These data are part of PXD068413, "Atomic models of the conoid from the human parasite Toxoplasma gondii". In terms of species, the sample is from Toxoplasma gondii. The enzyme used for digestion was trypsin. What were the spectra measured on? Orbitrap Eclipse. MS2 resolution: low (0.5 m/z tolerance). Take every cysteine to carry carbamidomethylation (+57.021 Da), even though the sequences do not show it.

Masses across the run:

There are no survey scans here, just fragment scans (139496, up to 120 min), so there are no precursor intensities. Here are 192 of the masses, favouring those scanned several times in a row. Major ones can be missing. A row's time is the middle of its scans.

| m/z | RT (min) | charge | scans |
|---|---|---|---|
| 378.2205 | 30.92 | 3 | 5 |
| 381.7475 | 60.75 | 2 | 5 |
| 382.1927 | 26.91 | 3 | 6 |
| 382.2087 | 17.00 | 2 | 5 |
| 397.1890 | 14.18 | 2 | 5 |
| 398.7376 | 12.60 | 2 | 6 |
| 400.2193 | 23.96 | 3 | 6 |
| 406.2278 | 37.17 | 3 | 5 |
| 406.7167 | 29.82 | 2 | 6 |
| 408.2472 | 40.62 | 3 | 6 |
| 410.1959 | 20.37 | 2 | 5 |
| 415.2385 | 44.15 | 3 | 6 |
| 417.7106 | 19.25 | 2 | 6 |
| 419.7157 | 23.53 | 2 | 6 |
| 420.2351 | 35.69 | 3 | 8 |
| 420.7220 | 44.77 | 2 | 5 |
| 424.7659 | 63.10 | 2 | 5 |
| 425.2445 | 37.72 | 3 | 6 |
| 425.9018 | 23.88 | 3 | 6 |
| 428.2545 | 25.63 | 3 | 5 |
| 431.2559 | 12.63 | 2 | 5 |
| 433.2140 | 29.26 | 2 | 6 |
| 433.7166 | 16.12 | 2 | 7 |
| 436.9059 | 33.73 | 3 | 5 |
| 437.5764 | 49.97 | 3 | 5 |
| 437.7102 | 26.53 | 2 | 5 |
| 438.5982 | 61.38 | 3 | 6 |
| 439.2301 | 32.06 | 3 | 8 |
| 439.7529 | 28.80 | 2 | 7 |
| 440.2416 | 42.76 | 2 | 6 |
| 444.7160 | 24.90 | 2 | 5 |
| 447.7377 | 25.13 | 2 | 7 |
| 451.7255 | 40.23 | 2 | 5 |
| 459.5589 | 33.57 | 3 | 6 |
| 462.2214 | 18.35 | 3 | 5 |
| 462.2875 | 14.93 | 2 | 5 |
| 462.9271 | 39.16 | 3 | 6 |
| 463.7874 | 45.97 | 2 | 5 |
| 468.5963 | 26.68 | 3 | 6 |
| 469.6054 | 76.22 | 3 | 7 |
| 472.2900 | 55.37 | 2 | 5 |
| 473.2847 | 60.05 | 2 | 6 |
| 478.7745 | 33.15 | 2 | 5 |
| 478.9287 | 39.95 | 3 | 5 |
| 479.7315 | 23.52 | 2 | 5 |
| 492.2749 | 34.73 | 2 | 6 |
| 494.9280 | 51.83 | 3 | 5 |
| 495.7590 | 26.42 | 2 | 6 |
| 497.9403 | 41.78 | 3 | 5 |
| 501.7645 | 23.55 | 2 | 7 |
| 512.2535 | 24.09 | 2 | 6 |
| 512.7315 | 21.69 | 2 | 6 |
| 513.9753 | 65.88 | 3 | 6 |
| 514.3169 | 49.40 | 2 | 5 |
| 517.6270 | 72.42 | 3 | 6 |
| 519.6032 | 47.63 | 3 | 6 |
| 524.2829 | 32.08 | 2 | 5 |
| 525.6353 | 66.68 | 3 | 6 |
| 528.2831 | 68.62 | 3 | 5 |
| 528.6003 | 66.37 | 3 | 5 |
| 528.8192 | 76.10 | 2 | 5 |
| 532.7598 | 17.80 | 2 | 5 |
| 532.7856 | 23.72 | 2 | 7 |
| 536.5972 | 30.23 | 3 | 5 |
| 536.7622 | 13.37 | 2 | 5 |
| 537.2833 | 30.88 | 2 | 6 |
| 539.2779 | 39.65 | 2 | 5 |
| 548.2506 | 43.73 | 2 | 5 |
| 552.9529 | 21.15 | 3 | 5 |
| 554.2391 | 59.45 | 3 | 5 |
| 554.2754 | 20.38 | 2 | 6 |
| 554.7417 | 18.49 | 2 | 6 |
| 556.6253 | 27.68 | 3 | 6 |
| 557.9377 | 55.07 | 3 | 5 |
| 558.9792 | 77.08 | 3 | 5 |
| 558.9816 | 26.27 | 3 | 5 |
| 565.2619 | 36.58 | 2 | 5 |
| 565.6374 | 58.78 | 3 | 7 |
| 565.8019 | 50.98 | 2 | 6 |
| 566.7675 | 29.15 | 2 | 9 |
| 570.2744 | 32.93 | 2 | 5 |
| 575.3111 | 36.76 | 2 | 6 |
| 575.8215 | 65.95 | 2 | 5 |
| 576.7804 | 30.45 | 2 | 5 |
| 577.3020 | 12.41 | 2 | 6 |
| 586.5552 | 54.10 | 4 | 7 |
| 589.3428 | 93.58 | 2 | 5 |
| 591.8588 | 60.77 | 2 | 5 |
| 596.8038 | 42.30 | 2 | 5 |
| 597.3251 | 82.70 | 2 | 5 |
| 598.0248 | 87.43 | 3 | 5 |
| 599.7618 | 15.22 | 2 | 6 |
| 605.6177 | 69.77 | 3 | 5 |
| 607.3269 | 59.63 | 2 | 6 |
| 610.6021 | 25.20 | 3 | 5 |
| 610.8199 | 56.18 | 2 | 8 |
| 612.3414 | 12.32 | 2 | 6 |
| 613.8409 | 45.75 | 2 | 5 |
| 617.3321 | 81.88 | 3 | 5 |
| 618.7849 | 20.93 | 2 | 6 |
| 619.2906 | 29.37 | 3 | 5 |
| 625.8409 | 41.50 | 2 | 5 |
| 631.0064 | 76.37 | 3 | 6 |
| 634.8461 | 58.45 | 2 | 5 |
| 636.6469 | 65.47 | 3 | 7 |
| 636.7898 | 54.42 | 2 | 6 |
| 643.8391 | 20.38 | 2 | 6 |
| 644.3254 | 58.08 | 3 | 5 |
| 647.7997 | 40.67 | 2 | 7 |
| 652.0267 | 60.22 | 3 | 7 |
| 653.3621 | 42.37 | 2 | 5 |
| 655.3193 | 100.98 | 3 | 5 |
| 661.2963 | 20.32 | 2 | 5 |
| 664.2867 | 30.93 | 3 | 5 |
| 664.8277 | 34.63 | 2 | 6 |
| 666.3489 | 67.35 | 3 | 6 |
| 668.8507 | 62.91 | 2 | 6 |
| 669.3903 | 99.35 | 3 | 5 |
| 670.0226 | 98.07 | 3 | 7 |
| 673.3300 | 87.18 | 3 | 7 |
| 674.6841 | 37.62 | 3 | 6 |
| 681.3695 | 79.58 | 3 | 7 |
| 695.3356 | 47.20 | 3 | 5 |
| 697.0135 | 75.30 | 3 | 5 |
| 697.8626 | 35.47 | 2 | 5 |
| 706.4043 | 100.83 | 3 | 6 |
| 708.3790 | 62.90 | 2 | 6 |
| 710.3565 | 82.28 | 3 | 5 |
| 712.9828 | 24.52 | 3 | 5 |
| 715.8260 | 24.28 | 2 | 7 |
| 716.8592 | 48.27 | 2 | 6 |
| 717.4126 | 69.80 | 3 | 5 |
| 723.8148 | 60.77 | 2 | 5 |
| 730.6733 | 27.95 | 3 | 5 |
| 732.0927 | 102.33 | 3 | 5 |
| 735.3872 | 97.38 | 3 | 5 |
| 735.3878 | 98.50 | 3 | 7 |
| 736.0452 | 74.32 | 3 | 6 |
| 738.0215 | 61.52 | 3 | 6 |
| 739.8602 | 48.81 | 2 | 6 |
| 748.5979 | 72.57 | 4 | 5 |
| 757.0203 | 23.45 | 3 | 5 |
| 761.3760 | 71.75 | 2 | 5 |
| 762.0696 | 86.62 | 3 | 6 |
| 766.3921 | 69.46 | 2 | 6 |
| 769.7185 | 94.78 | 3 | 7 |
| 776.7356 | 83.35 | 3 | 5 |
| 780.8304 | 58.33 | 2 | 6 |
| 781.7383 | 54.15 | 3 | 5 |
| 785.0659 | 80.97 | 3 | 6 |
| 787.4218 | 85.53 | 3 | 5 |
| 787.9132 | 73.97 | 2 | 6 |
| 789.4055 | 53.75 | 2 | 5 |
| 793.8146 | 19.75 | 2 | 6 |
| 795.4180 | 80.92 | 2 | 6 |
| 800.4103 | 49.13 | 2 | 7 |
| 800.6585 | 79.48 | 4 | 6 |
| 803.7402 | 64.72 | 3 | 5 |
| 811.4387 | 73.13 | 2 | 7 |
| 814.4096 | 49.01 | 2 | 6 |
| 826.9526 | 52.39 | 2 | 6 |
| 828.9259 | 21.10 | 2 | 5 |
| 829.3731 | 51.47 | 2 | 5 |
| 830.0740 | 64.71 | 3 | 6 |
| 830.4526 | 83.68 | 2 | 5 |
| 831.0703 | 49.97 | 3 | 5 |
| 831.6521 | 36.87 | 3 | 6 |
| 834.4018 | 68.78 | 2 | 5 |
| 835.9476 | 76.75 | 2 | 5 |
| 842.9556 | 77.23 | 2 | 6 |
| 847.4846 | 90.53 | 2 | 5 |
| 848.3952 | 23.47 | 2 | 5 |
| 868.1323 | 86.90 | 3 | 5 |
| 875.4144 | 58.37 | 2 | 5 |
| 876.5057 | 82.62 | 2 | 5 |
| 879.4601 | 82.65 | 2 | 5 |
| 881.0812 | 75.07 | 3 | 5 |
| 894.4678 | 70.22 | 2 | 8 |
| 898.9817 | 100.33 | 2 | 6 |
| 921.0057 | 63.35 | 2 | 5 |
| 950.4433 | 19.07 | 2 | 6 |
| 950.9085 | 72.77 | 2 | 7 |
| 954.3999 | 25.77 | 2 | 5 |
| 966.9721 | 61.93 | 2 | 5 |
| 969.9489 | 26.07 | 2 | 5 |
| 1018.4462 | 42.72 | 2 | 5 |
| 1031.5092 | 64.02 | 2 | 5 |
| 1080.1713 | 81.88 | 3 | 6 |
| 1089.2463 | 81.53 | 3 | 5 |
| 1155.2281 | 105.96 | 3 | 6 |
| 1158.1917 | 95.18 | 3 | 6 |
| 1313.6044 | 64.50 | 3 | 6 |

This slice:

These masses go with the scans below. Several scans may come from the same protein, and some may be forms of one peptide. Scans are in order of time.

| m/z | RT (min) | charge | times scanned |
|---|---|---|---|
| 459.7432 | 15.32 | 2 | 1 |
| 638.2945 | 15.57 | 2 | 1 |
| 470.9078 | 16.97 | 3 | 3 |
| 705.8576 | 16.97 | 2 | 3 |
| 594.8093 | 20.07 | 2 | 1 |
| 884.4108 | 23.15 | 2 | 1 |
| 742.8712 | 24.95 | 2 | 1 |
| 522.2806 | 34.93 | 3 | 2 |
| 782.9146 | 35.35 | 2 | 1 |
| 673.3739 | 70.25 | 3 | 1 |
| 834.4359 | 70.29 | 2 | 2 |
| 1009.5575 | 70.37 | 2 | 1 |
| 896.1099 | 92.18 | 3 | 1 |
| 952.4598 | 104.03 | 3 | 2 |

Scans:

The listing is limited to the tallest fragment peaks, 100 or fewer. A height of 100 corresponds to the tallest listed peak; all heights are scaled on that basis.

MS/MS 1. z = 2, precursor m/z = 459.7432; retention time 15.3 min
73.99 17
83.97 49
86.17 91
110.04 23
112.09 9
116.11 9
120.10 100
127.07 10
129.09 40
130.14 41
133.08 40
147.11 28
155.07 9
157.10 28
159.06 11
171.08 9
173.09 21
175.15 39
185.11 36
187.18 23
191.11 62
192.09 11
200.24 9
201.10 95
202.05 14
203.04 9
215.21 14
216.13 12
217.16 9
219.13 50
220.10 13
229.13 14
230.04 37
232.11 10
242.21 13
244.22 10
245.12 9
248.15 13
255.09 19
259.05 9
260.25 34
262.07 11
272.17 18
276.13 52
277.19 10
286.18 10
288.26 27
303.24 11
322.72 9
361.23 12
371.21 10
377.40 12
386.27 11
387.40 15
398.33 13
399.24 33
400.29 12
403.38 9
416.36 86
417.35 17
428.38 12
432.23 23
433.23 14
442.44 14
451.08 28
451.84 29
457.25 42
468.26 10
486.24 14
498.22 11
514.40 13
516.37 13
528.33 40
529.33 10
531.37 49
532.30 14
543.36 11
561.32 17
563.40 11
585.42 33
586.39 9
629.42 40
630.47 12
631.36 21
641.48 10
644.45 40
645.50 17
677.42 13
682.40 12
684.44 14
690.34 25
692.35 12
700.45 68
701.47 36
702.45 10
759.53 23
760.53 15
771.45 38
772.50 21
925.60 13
Proposed peptide: FAATAGQPR (firm)
Source protein: Serine/threonine-protein phosphatase (TGME49_269460, S8G9D7)
Explained peaks:
y1 175.15
y3 400.29
y4 457.25
y5 528.33
y6 629.42
y7 700.45
y8 771.45
y8²⁺ 386.27
b2 219.13
y1-H2O 157.10
y7-H2O 682.40
b2-H2O 201.10
a2 191.11
y2 or b3-H2O 272.17
y5 13C 529.33
y6 13C 630.47
y7 13C 701.47
y8 13C 772.50

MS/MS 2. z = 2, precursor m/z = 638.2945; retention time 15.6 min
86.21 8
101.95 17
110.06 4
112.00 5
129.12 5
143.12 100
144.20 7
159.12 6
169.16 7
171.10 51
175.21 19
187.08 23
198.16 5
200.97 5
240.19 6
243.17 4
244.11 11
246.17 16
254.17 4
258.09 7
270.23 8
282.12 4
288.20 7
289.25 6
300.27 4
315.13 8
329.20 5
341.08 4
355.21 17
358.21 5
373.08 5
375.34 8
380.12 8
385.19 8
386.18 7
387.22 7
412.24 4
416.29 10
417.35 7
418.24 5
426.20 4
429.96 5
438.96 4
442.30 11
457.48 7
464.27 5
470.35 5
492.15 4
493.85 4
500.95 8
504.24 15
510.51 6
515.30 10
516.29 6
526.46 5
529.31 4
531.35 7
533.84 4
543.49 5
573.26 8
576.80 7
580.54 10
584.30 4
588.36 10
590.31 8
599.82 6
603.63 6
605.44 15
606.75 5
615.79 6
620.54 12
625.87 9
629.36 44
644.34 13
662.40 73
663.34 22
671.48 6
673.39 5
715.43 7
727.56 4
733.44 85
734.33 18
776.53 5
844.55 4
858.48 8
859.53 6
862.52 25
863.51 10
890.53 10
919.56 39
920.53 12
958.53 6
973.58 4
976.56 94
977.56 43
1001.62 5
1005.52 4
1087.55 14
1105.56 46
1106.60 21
Proposed peptide: GIEGGEAGTEEAR (firm)
Source protein: Serine/threonine-protein phosphatase (TGME49_269460, S8G9D7)
Explained peaks:
y1 175.21
y2 246.17
y3 375.34
y4 504.24
y5 605.44
y6 662.40
y7 733.44
y8 862.52
y9 919.56
y10 976.56
y11 1105.56
b2 171.10
b3 300.27
b8 671.48
y5-NH3 588.36
y6-H2O 644.34
y7-H2O 715.43
y8-H2O 844.55
y10-H2O 958.53
y11-H2O 1087.55
a2 143.12
a4 329.20
a6 515.30
p-H2O²⁺ 629.36
imm L/I 86.21
y6 13C 663.34
y7 13C 734.33
y8 13C 863.51
y9 13C 920.53
y10 13C 977.56
y11 13C 1106.60

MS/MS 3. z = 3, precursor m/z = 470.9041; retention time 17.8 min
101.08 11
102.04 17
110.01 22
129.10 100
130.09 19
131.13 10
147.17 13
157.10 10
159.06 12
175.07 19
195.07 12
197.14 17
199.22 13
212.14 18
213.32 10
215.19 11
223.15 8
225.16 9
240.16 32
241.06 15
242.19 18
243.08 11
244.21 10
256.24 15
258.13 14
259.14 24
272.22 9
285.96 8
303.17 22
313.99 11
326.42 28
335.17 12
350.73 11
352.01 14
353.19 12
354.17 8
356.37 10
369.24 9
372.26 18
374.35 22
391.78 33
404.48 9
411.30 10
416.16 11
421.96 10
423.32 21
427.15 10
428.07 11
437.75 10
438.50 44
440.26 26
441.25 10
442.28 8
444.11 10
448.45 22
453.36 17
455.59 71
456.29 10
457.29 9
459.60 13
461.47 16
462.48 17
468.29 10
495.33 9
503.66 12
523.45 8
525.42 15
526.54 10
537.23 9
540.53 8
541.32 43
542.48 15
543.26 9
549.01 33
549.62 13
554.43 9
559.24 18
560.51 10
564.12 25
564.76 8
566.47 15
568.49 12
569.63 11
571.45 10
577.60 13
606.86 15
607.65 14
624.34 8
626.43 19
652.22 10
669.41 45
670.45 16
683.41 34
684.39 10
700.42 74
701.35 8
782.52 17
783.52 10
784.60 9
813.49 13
Proposed peptide: EQEELLQTHQR (firm)
Source protein: Serine/threonine-protein phosphatase (TGME49_269460, S8G9D7)
Explained peaks:
y1 175.07
y2 303.17
y3 440.26
y4 541.32
y5 669.41
y5²⁺ 335.17
y6 782.52
y6²⁺ 391.78
y7²⁺ 448.45
b2 258.13
y1-H2O 157.10
b2-H2O 240.16
a1 102.04
imm H 110.01
y3 13C 441.25
y4 13C 542.48
y5 13C 670.45
y6 13C 783.52

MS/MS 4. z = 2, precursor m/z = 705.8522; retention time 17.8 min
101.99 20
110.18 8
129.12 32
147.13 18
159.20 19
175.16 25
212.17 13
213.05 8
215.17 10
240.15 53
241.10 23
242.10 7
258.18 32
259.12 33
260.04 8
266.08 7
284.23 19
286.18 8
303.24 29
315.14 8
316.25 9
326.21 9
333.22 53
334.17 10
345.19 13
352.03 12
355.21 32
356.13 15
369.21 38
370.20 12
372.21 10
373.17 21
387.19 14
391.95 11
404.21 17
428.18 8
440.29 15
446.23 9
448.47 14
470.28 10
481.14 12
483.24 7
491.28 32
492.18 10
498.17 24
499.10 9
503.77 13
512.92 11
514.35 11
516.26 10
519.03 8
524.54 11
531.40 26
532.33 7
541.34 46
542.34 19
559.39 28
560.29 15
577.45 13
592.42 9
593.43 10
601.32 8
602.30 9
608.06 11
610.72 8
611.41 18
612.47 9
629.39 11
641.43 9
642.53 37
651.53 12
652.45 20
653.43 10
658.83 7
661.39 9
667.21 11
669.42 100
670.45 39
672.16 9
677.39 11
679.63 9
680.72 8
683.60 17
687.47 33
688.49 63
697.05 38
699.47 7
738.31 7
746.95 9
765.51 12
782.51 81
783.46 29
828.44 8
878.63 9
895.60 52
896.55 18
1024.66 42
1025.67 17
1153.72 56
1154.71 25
Same neutral mass as scan 3, in a different charge state and at about the same time. Shared peaks include that scan's y1, y2, y3, y4, y5, y6, y6²⁺ and y7²⁺.
Proposed peptide: EQEELLQTHQR (firm)
Source protein: Serine/threonine-protein phosphatase (TGME49_269460, S8G9D7)
Explained peaks:
y1 175.16
y2 303.24
y3 440.29
y4 541.34
y5 669.42
y6 782.51
y6²⁺ 391.95
y7 895.60
y7²⁺ 448.47
y8 1024.66
y8²⁺ 512.92
y9 1153.72
y9²⁺ 577.45
y10²⁺ 641.43
b2 258.18
b3 387.19
b4 516.26
b5 629.39
y2-NH3 286.18
y6-NH3 765.51
b2-H2O 240.15
b3-H2O 369.21
b4-H2O 498.17
b5-H2O 611.41
a5 601.32
p-H2O²⁺ 697.05
imm H 110.18
b4-H2O 13C 499.10
y4 13C 542.34
b5-H2O 13C 612.47
y5 13C 670.45
y6 13C 783.46
y7 13C 896.55
y8 13C 1025.67
y9 13C 1154.71

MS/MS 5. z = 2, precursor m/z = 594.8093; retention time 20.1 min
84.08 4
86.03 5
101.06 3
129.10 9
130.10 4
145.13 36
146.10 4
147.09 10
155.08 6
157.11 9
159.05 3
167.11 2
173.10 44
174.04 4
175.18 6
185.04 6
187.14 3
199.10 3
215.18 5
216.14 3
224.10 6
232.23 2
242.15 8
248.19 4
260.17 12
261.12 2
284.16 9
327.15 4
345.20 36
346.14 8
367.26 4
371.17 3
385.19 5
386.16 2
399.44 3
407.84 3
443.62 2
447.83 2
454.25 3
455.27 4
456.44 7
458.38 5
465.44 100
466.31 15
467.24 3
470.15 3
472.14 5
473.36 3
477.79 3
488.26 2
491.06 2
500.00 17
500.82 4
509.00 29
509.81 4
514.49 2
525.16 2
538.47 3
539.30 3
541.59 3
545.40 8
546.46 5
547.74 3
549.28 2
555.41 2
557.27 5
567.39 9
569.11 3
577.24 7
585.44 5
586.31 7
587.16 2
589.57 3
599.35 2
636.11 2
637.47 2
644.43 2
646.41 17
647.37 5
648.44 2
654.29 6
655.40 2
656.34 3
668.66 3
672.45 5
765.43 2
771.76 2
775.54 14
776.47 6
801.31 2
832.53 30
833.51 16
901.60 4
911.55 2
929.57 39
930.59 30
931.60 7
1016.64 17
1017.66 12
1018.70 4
Proposed peptide: TASPGETSLPTK (firm)
Source protein: Serine/threonine-protein phosphatase (TGME49_269460, S8G9D7)
Explained peaks:
y1 147.09
y2 248.19
y3 345.20
y4 458.38
y5 545.40
y6 646.41
y7 775.54
y8 832.53
y9 929.57
y9²⁺ 465.44
y10 1016.64
y10²⁺ 509.00
b2 173.10
b3 260.17
b7 644.43
y1-H2O 129.10
y9-H2O 911.55
y10-H2O²⁺ 500.00
b2-H2O 155.08
b3-H2O 242.15
a2 145.13
a3 232.23
y6 13C 647.37
y7 13C 776.47
y8 13C 833.51
y10 13C 1017.66

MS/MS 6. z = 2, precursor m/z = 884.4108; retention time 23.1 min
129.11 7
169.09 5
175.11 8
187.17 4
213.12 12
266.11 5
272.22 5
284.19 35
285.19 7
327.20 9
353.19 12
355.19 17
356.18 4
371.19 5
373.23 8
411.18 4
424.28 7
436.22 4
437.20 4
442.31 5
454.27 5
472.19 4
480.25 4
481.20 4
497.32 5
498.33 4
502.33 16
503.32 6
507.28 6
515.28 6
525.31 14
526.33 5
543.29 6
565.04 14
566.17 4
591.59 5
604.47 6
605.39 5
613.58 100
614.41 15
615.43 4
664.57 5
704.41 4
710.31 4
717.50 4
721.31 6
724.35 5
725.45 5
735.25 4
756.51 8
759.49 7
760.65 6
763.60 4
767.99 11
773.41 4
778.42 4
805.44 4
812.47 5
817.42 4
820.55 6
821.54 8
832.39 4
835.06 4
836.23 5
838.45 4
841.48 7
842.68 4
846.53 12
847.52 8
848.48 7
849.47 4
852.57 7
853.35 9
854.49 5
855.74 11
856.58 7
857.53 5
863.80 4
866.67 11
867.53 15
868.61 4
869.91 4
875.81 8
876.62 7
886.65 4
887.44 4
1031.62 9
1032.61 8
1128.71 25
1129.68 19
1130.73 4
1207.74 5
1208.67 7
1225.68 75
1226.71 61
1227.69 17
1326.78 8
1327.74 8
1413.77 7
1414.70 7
Proposed peptide: APDASTPPGQSAADETPR (firm)
Source protein: Serine/threonine-protein phosphatase (TGME49_269460, S8G9D7)
Explained peaks:
y1 175.11
y2 272.22
y3 373.23
y4 502.33
y7 759.49
y8 846.53
y10 1031.62
y11 1128.71
y11²⁺ 565.04
y12 1225.68
y12²⁺ 613.58
y13 1326.78
y14 1413.77
b2 169.09
b3 284.19
b4 355.19
b5 442.31
b6 543.29
y12-H2O 1207.74
y12-NH3 1208.67
b3-H2O 266.11
b5-H2O 424.28
b6-H2O 525.31
a4 327.20
a6 515.28
p-H2O²⁺ 875.81
y4 13C 503.32
b6-H2O 13C 526.33
y8 13C 847.52
y11 13C 1129.68
y12 13C 1226.71
y13 13C 1327.74
y14 13C 1414.70

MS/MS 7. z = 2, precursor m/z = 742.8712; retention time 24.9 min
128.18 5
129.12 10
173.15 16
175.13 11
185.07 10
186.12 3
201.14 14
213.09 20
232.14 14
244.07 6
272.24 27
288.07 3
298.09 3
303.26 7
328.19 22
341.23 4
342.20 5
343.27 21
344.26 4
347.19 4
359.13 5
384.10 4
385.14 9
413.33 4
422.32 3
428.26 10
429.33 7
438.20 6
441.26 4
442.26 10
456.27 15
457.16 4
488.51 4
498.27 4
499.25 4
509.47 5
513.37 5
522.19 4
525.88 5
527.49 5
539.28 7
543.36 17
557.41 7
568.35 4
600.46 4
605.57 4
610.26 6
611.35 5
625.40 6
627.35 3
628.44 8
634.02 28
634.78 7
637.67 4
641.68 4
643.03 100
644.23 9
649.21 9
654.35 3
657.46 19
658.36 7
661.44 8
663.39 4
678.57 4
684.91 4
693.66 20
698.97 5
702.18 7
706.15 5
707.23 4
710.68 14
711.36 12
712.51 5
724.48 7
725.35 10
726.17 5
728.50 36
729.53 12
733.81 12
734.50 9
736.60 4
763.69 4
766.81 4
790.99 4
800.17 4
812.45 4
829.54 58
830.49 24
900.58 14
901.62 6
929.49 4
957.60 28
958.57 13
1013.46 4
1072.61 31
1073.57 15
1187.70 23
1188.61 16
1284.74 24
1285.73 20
Proposed peptide: VTPDDGATANTVAPR (firm)
Source protein: Serine/threonine-protein phosphatase (TGME49_269460, S8G9D7)
Explained peaks:
y1 175.13
y2 272.24
y3 343.27
y4 442.26
y5 543.36
y6 657.46
y7 728.50
y8 829.54
y9 900.58
y10 957.60
y11 1072.61
y12 1187.70
y13 1284.74
y13²⁺ 643.03
y14²⁺ 693.66
b2 201.14
b4 413.33
y7-NH3 711.36
y8-NH3 812.45
y13-H2O²⁺ 634.02
a2 173.15
a6 557.41
p-H2O²⁺ 733.81
y6 13C 658.36
y7-NH3 13C 712.51
y7 13C 729.53
y8 13C 830.49
y9 13C 901.62
y10 13C 958.57
y11 13C 1073.57
y12 13C 1188.61
y13 13C 1285.73

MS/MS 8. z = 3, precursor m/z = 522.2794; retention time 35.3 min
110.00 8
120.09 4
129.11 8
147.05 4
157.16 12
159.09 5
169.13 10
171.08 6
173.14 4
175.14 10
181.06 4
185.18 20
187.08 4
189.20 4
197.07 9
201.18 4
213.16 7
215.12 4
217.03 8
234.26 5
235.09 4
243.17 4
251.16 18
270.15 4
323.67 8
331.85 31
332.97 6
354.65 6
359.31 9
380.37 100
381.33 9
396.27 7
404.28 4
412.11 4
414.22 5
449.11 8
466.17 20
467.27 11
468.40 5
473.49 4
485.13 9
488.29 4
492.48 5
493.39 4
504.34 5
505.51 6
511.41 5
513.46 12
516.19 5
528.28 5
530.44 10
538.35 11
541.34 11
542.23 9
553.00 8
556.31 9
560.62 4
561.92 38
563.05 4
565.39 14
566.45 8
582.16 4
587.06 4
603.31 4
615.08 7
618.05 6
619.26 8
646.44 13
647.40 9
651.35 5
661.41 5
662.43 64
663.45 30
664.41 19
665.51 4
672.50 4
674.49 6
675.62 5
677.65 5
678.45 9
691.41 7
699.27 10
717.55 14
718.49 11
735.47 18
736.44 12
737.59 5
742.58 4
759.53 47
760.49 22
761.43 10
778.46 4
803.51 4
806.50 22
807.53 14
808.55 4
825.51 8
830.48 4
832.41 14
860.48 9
Proposed peptide: LHPTAGSAAPPVFSGR (firm)
Source protein: Serine/threonine-protein phosphatase (TGME49_269460, S8G9D7)
Explained peaks:
y1 175.14
y4 466.17
y5 565.39
y6 662.43
y6²⁺ 331.85
y7 759.53
y7²⁺ 380.37
y8 830.48
b2 251.16
b8 735.47
b9 806.50
y1-H2O 157.16
b7-H2O 646.44
b8-H2O²⁺ 359.31
b12-H2O²⁺ 541.34
imm F 120.09
y6 13C 663.45
y7 13C 760.49
b9 13C 807.53

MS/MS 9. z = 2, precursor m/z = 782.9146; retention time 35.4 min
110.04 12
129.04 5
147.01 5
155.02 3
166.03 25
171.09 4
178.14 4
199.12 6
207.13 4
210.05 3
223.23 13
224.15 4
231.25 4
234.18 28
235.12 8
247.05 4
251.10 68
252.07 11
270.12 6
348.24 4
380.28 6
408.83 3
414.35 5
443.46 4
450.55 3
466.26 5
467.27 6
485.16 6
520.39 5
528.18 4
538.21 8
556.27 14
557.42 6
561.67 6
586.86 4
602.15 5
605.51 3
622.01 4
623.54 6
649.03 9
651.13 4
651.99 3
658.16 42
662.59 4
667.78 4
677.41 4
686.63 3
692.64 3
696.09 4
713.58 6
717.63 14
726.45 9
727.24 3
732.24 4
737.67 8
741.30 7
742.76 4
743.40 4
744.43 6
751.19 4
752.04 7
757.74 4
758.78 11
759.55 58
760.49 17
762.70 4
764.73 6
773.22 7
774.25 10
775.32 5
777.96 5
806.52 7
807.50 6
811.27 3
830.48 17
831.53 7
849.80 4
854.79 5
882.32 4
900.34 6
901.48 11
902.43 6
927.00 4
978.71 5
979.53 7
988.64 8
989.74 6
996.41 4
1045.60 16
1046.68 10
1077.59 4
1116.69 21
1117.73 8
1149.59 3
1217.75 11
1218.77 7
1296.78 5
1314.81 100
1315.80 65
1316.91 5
Same neutral mass as scan 8, at another charge and at about the same time. Shared peaks include scan 8's b2, b9, y4, y6, y7 and y8.
Proposed peptide: LHPTAGSAAPPVFSGR (firm)
Source protein: Serine/threonine-protein phosphatase (TGME49_269460, S8G9D7)
Explained peaks:
y4 466.26
y6 662.59
y7 759.55
y8 830.48
y9 901.48
y10 988.64
y11 1045.60
y12 1116.69
y13 1217.75
y14 1314.81
y14²⁺ 658.16
y15²⁺ 726.45
b2 251.10
b3 348.24
b5 520.39
b9 806.52
y14-H2O 1296.78
y14-H2O²⁺ 649.03
b2-NH3 234.18
a2 223.23
y15-H2O²⁺ or b8-H2O 717.63
p-H2O²⁺ 774.25
imm H 110.04
y7 13C 760.49
y8 13C 831.53
y9 13C 902.43
y11 13C 1046.68
y12 13C 1117.73
y14 13C 1315.80

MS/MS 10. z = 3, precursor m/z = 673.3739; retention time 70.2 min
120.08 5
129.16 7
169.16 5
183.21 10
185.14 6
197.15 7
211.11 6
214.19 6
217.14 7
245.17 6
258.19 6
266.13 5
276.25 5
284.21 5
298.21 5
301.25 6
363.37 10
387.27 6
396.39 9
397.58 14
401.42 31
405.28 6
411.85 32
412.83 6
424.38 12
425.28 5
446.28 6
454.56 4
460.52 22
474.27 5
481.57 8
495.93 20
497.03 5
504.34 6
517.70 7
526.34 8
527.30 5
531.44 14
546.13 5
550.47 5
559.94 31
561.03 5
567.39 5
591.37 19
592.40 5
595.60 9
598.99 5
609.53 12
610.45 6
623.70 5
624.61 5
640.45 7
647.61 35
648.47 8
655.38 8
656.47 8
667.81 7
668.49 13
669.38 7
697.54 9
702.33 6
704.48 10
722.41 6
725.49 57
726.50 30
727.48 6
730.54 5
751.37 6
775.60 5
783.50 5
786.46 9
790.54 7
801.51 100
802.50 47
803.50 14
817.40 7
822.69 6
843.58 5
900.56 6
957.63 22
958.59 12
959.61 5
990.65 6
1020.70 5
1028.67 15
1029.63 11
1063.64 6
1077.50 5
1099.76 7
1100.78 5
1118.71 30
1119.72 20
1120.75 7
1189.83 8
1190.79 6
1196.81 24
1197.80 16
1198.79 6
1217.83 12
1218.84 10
Proposed peptide: GRPIPFGPPAAGVPLSVEEK (firm)
Source protein: Serine/threonine-protein phosphatase (TGME49_269460, S8G9D7)
Explained peaks:
y2 276.25
y3 405.28
y4 504.34
y5 591.37
y6 704.48
y7 801.51
y7²⁺ 401.42
y8 900.56
y9 957.63
y10 1028.67
y11 1099.76
y11²⁺ 550.47
y12 1196.81
y12²⁺ 598.99
y13²⁺ 647.61
b2 214.19
b4 424.38
b6 668.49
b7 725.49
b7²⁺ 363.37
b8 822.69
b8²⁺ 411.85
b9²⁺ 460.52
b10 990.65
b10²⁺ 495.93
b11²⁺ 531.44
b12 1118.71
b12²⁺ 559.94
b13 1217.83
b13²⁺ 609.53
y1-H2O 129.16
y2-H2O 258.19
y3-H2O 387.27
y7-H2O 783.50
b2-NH3 197.15
a4 396.39
a7 697.54
imm F 120.08
b4 13C 425.28
y5 13C 592.40
b6 13C 669.38
b7 13C 726.50
y7 13C 802.50
y9 13C 958.59
y10 13C 1029.63
b12 13C 1119.72
y12 13C 1197.80
b13 13C 1218.84

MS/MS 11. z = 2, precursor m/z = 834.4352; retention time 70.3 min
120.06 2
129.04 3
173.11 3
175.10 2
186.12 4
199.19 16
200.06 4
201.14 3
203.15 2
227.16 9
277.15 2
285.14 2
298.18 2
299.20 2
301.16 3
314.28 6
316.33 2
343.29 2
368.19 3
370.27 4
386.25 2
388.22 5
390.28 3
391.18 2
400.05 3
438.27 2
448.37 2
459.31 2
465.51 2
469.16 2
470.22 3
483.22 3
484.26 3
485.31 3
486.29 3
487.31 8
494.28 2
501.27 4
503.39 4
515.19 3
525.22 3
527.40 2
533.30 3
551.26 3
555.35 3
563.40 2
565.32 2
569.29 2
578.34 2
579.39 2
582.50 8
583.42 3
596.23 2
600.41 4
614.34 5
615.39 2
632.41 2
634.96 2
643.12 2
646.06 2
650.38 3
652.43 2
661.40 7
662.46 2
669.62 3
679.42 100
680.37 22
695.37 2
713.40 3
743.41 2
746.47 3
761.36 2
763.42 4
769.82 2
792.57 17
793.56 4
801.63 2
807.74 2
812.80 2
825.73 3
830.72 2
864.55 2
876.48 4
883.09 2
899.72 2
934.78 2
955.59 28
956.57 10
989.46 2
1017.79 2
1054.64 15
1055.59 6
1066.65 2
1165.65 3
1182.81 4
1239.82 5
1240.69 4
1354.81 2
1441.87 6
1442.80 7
Proposed peptide: ILSDGQVYIPGSGSFK (firm)
Source protein: Serine/threonine-protein phosphatase (TGME49_269460, S8G9D7)
Explained peaks:
y4 438.27
y5 525.22
y6 582.50
y7 679.42
y8 792.57
y9 955.59
y10 1054.64
y11 1182.81
y12 1239.82
y13 1354.81
y14 1441.87
b2 227.16
b3 314.28
b6 614.34
b7 713.40
b8 876.48
b9 989.46
y2-NH3 277.15
y7-H2O 661.40
y11-NH3 1165.65
a2 199.19
imm F 120.06
y6 13C 583.42
b6 13C 615.39
y7 13C 680.37
y8 13C 793.56
y9 13C 956.57
y10 13C 1055.59
y12 13C 1240.69

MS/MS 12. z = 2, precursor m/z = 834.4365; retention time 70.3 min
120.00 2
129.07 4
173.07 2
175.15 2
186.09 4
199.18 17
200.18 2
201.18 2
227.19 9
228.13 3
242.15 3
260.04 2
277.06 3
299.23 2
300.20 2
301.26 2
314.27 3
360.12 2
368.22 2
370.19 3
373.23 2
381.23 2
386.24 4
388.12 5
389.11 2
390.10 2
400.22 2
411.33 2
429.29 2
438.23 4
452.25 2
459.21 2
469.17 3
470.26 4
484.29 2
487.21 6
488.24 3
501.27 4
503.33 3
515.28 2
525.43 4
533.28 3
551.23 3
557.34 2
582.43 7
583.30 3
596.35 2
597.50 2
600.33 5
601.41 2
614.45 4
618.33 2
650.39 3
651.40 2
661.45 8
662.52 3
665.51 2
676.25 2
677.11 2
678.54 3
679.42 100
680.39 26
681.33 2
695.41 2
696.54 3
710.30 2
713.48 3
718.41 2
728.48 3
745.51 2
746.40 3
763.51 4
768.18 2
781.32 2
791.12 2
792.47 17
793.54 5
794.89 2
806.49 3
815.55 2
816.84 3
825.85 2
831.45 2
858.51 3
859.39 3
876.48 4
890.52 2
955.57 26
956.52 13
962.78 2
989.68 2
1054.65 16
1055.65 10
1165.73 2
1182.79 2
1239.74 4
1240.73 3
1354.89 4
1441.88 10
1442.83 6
Same precursor as scan 11 and at about the same time. The peaks in common include scan 11's y7, y8, y9, y10, y11, y12, y13 and y14.
Proposed peptide: ILSDGQVYIPGSGSFK (firm)
Source protein: Serine/threonine-protein phosphatase (TGME49_269460, S8G9D7)
Explained peaks:
y4 438.23
y5 525.43
y6 582.43
y7 679.42
y8 792.47
y9 955.57
y10 1054.65
y11 1182.79
y12 1239.74
y13 1354.89
y14 1441.88
b2 227.19
b3 314.27
b4 429.29
b6 614.45
b7 713.48
b8 876.48
b9 989.68
y7-H2O 661.45
y11-NH3 1165.73
b4-H2O 411.33
b6-H2O 596.35
b7-H2O 695.41
b7-NH3 696.54
b8-H2O 858.51
a2 199.18
y6 13C 583.30
y7-H2O 13C 662.52
y7 13C 680.39
y8 13C 793.54
y9 13C 956.52
y10 13C 1055.65
y12 13C 1240.73
y14 13C 1442.83

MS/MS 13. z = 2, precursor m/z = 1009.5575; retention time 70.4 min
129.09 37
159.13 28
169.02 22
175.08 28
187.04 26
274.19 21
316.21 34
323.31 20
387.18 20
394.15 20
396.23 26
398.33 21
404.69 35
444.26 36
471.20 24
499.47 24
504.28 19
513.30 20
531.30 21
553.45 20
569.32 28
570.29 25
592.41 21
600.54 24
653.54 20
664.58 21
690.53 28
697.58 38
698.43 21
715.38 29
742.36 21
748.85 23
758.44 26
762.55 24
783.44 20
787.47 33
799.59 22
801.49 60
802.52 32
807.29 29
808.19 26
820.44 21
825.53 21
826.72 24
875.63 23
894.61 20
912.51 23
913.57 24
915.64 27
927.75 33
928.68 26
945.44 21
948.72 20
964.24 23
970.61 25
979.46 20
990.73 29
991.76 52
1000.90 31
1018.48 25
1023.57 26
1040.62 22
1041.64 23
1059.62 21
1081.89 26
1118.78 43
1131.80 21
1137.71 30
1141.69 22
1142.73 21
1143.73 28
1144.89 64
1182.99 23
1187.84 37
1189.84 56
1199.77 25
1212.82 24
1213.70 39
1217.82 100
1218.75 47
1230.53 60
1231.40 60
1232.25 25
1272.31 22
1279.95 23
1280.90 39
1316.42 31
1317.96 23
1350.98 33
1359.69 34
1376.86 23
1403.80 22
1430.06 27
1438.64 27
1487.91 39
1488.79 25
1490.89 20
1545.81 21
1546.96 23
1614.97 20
Same neutral mass as scan 10, in a different charge state and at about the same time. Recurring here: that scan's b10, b12, b13 and y7.
Proposed peptide: GRPIPFGPPAAGVPLSVEEK (good)
Source protein: Serine/threonine-protein phosphatase (TGME49_269460, S8G9D7)
Explained peaks:
y7 801.49
y14 1350.98
b10 990.73
b12 1118.78
b13 1217.82
y1-H2O 129.09
b13-H2O 1199.77
a7 697.58
y4 or b5-NH3 504.28
p-H2O²⁺ 1000.90
y7 13C 802.52
b13 13C 1218.75

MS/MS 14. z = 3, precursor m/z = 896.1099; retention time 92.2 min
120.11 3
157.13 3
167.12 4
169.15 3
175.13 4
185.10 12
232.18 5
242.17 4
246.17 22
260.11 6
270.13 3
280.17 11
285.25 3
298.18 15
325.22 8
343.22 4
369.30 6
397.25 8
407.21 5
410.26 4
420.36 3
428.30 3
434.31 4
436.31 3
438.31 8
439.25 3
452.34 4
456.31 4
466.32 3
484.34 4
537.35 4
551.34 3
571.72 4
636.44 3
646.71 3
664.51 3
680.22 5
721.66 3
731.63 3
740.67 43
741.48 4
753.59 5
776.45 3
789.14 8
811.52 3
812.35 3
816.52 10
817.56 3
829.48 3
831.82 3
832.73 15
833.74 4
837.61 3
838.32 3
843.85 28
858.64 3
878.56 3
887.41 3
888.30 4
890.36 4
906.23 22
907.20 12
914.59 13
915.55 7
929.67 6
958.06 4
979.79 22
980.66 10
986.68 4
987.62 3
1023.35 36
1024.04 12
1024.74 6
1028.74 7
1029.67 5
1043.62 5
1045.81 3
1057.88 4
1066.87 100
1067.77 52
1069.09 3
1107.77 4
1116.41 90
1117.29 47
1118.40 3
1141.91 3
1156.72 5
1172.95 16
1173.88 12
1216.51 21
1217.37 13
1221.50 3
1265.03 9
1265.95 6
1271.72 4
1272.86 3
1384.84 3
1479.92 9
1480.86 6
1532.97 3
Proposed peptide: ASPSIVSSFFSAFSERPATATSPDAR (firm)
Source protein: Serine/threonine-protein phosphatase (TGME49_269460, S8G9D7)
Explained peaks:
y1 175.13
y2 246.17
y10 986.68
y12 1271.72
y14²⁺ 753.59
y15²⁺ 789.14
y16²⁺ 832.73
y17²⁺ 906.23
y18²⁺ 979.79
y20²⁺ 1066.87
y21²⁺ 1116.41
y22²⁺ 1172.95
y23²⁺ 1216.51
y24²⁺ 1265.03
y24³⁺ 843.85
b5 456.31
y1-H2O 157.13
b4-H2O 325.22
b5-H2O 438.31
b6-H2O 537.35
y19²⁺ or b10 1023.35
imm F 120.11
b5-H2O 13C 439.25
y10 13C 987.62
y12 13C 1272.86

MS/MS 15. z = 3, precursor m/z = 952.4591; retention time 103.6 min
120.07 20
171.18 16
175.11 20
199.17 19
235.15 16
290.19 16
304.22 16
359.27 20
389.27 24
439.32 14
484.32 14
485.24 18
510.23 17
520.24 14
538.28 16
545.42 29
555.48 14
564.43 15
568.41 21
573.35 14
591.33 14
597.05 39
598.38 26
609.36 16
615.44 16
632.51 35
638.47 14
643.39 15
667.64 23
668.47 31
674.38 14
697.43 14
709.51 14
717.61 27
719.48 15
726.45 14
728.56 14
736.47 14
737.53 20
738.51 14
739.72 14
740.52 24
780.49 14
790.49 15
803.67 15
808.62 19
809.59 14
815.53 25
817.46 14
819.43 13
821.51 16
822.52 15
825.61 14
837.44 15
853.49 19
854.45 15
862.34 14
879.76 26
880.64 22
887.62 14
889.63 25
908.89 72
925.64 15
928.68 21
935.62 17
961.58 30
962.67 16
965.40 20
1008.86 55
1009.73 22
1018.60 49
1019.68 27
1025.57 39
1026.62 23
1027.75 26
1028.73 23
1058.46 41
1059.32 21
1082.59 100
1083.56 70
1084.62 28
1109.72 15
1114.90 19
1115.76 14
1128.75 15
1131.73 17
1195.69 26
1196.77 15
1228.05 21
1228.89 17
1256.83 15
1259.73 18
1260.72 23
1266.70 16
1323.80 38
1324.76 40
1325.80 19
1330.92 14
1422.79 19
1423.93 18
Proposed peptide: SFSESAGAAAANAGAAVVGAIGGFM[Oxidation]EGVVDR (firm)
Source protein: Serine/threonine-protein phosphatase (TGME49_269460, S8G9D7)
Explained peaks:
y1 175.11
y2 290.19
y3 389.27
y5 545.42
y6 674.38
y7 821.51
y9 1025.57
y10 1082.59
y11 1195.69
y12 1266.70
y13 1323.80
y14 1422.79
b2 235.15
b5 538.28
b6 609.36
b14²⁺ 597.05
b15²⁺ 632.51
b17²⁺ 717.61
b3-H2O 304.22
b6-H2O 591.33
a9 780.49
b21²⁺ or y19-H2O²⁺ 887.62
imm F 120.07
y9 13C 1026.62
y10 13C 1083.56
y11 13C 1196.77
y13 13C 1324.76
y14 13C 1423.93

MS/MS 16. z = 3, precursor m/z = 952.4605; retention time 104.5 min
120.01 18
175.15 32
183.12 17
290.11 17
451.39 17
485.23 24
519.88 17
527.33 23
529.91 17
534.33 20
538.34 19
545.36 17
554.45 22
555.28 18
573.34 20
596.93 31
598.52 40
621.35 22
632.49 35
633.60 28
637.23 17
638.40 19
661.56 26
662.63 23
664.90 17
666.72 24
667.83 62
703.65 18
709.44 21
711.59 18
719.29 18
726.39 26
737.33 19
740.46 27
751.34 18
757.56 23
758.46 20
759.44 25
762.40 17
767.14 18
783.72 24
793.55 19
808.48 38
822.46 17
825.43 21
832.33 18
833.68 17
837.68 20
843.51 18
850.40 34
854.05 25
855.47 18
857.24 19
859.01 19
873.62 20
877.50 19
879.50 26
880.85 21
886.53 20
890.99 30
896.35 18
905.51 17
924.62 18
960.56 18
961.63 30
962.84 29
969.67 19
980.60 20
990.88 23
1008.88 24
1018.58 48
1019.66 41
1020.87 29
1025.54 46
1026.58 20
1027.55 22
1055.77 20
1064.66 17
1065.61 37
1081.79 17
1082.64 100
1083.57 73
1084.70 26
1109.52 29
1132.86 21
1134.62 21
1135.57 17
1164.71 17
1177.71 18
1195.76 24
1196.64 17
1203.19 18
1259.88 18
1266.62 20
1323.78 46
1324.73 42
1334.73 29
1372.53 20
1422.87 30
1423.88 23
The same precursor as scan 15. Shared peaks include scan 15's y1, y5, y9, y10, y11, y12, y13 and y14.
Proposed peptide: SFSESAGAAAANAGAAVVGAIGGFM[Oxidation]EGVVDR (firm)
Source protein: Serine/threonine-protein phosphatase (TGME49_269460, S8G9D7)
Explained peaks:
y1 175.15
y5 545.36
y9 1025.54
y10 1082.64
y11 1195.76
y11²⁺ 598.52
y12 1266.62
y13 1323.78
y14 1422.87
y27²⁺ 1203.19
b4 451.39
b5 538.34
b8 737.33
b9 808.48
b10 879.50
b14²⁺ 596.93
b15²⁺ 632.49
b16 1334.73
b16²⁺ 667.83
b18²⁺ 767.14
y10-NH3 1065.61
y11-H2O 1177.71
a7 638.40
a8 709.44
b12 or y10-H2O 1064.66
y9 13C 1026.58
y10 13C 1083.57
y11 13C 1196.64
y13 13C 1324.73
y14 13C 1423.88

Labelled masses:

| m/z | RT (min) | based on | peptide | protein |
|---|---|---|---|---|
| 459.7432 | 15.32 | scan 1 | FAATAGQPR | Serine/threonine-protein phosphatase (S8G9D7) |
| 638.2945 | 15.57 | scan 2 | GIEGGEAGTEEAR | Serine/threonine-protein phosphatase (S8G9D7) |
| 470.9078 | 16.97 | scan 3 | EQEELLQTHQR | Serine/threonine-protein phosphatase (S8G9D7) |
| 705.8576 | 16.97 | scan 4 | EQEELLQTHQR | Serine/threonine-protein phosphatase (S8G9D7) |
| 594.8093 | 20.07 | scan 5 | TASPGETSLPTK | Serine/threonine-protein phosphatase (S8G9D7) |
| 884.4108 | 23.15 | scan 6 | APDASTPPGQSAADETPR | Serine/threonine-protein phosphatase (S8G9D7) |
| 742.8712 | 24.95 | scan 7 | VTPDDGATANTVAPR | Serine/threonine-protein phosphatase (S8G9D7) |
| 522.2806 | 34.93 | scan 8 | LHPTAGSAAPPVFSGR | Serine/threonine-protein phosphatase (S8G9D7) |
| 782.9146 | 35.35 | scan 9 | LHPTAGSAAPPVFSGR | Serine/threonine-protein phosphatase (S8G9D7) |
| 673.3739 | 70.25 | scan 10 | GRPIPFGPPAAGVPLSVEEK | Serine/threonine-protein phosphatase (S8G9D7) |
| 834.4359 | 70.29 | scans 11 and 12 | ILSDGQVYIPGSGSFK | Serine/threonine-protein phosphatase (S8G9D7) |
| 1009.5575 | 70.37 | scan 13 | GRPIPFGPPAAGVPLSVEEK | Serine/threonine-protein phosphatase (S8G9D7) |
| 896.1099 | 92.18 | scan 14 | ASPSIVSSFFSAFSERPATATSPDAR | Serine/threonine-protein phosphatase (S8G9D7) |
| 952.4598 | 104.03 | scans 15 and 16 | SFSESAGAAAANAGAAVVGAIGGFM[Oxidation]EGVVDR | Serine/threonine-protein phosphatase (S8G9D7) |

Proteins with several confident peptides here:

- Scans 1, 2, 3, 4, 5, 6, 7, 8, 9, 10, 11, 12, 13, 14, 15 and 16: 11 peptides of Serine/threonine-protein phosphatase (TGME49_269460, S8G9D7). These scans cover residues 153-163, 234-249, 307-332, 367-382, 438-446, 462-492, 619-638, 689-701, 774-785, 800-817 and 826-840 of its 2066 residues.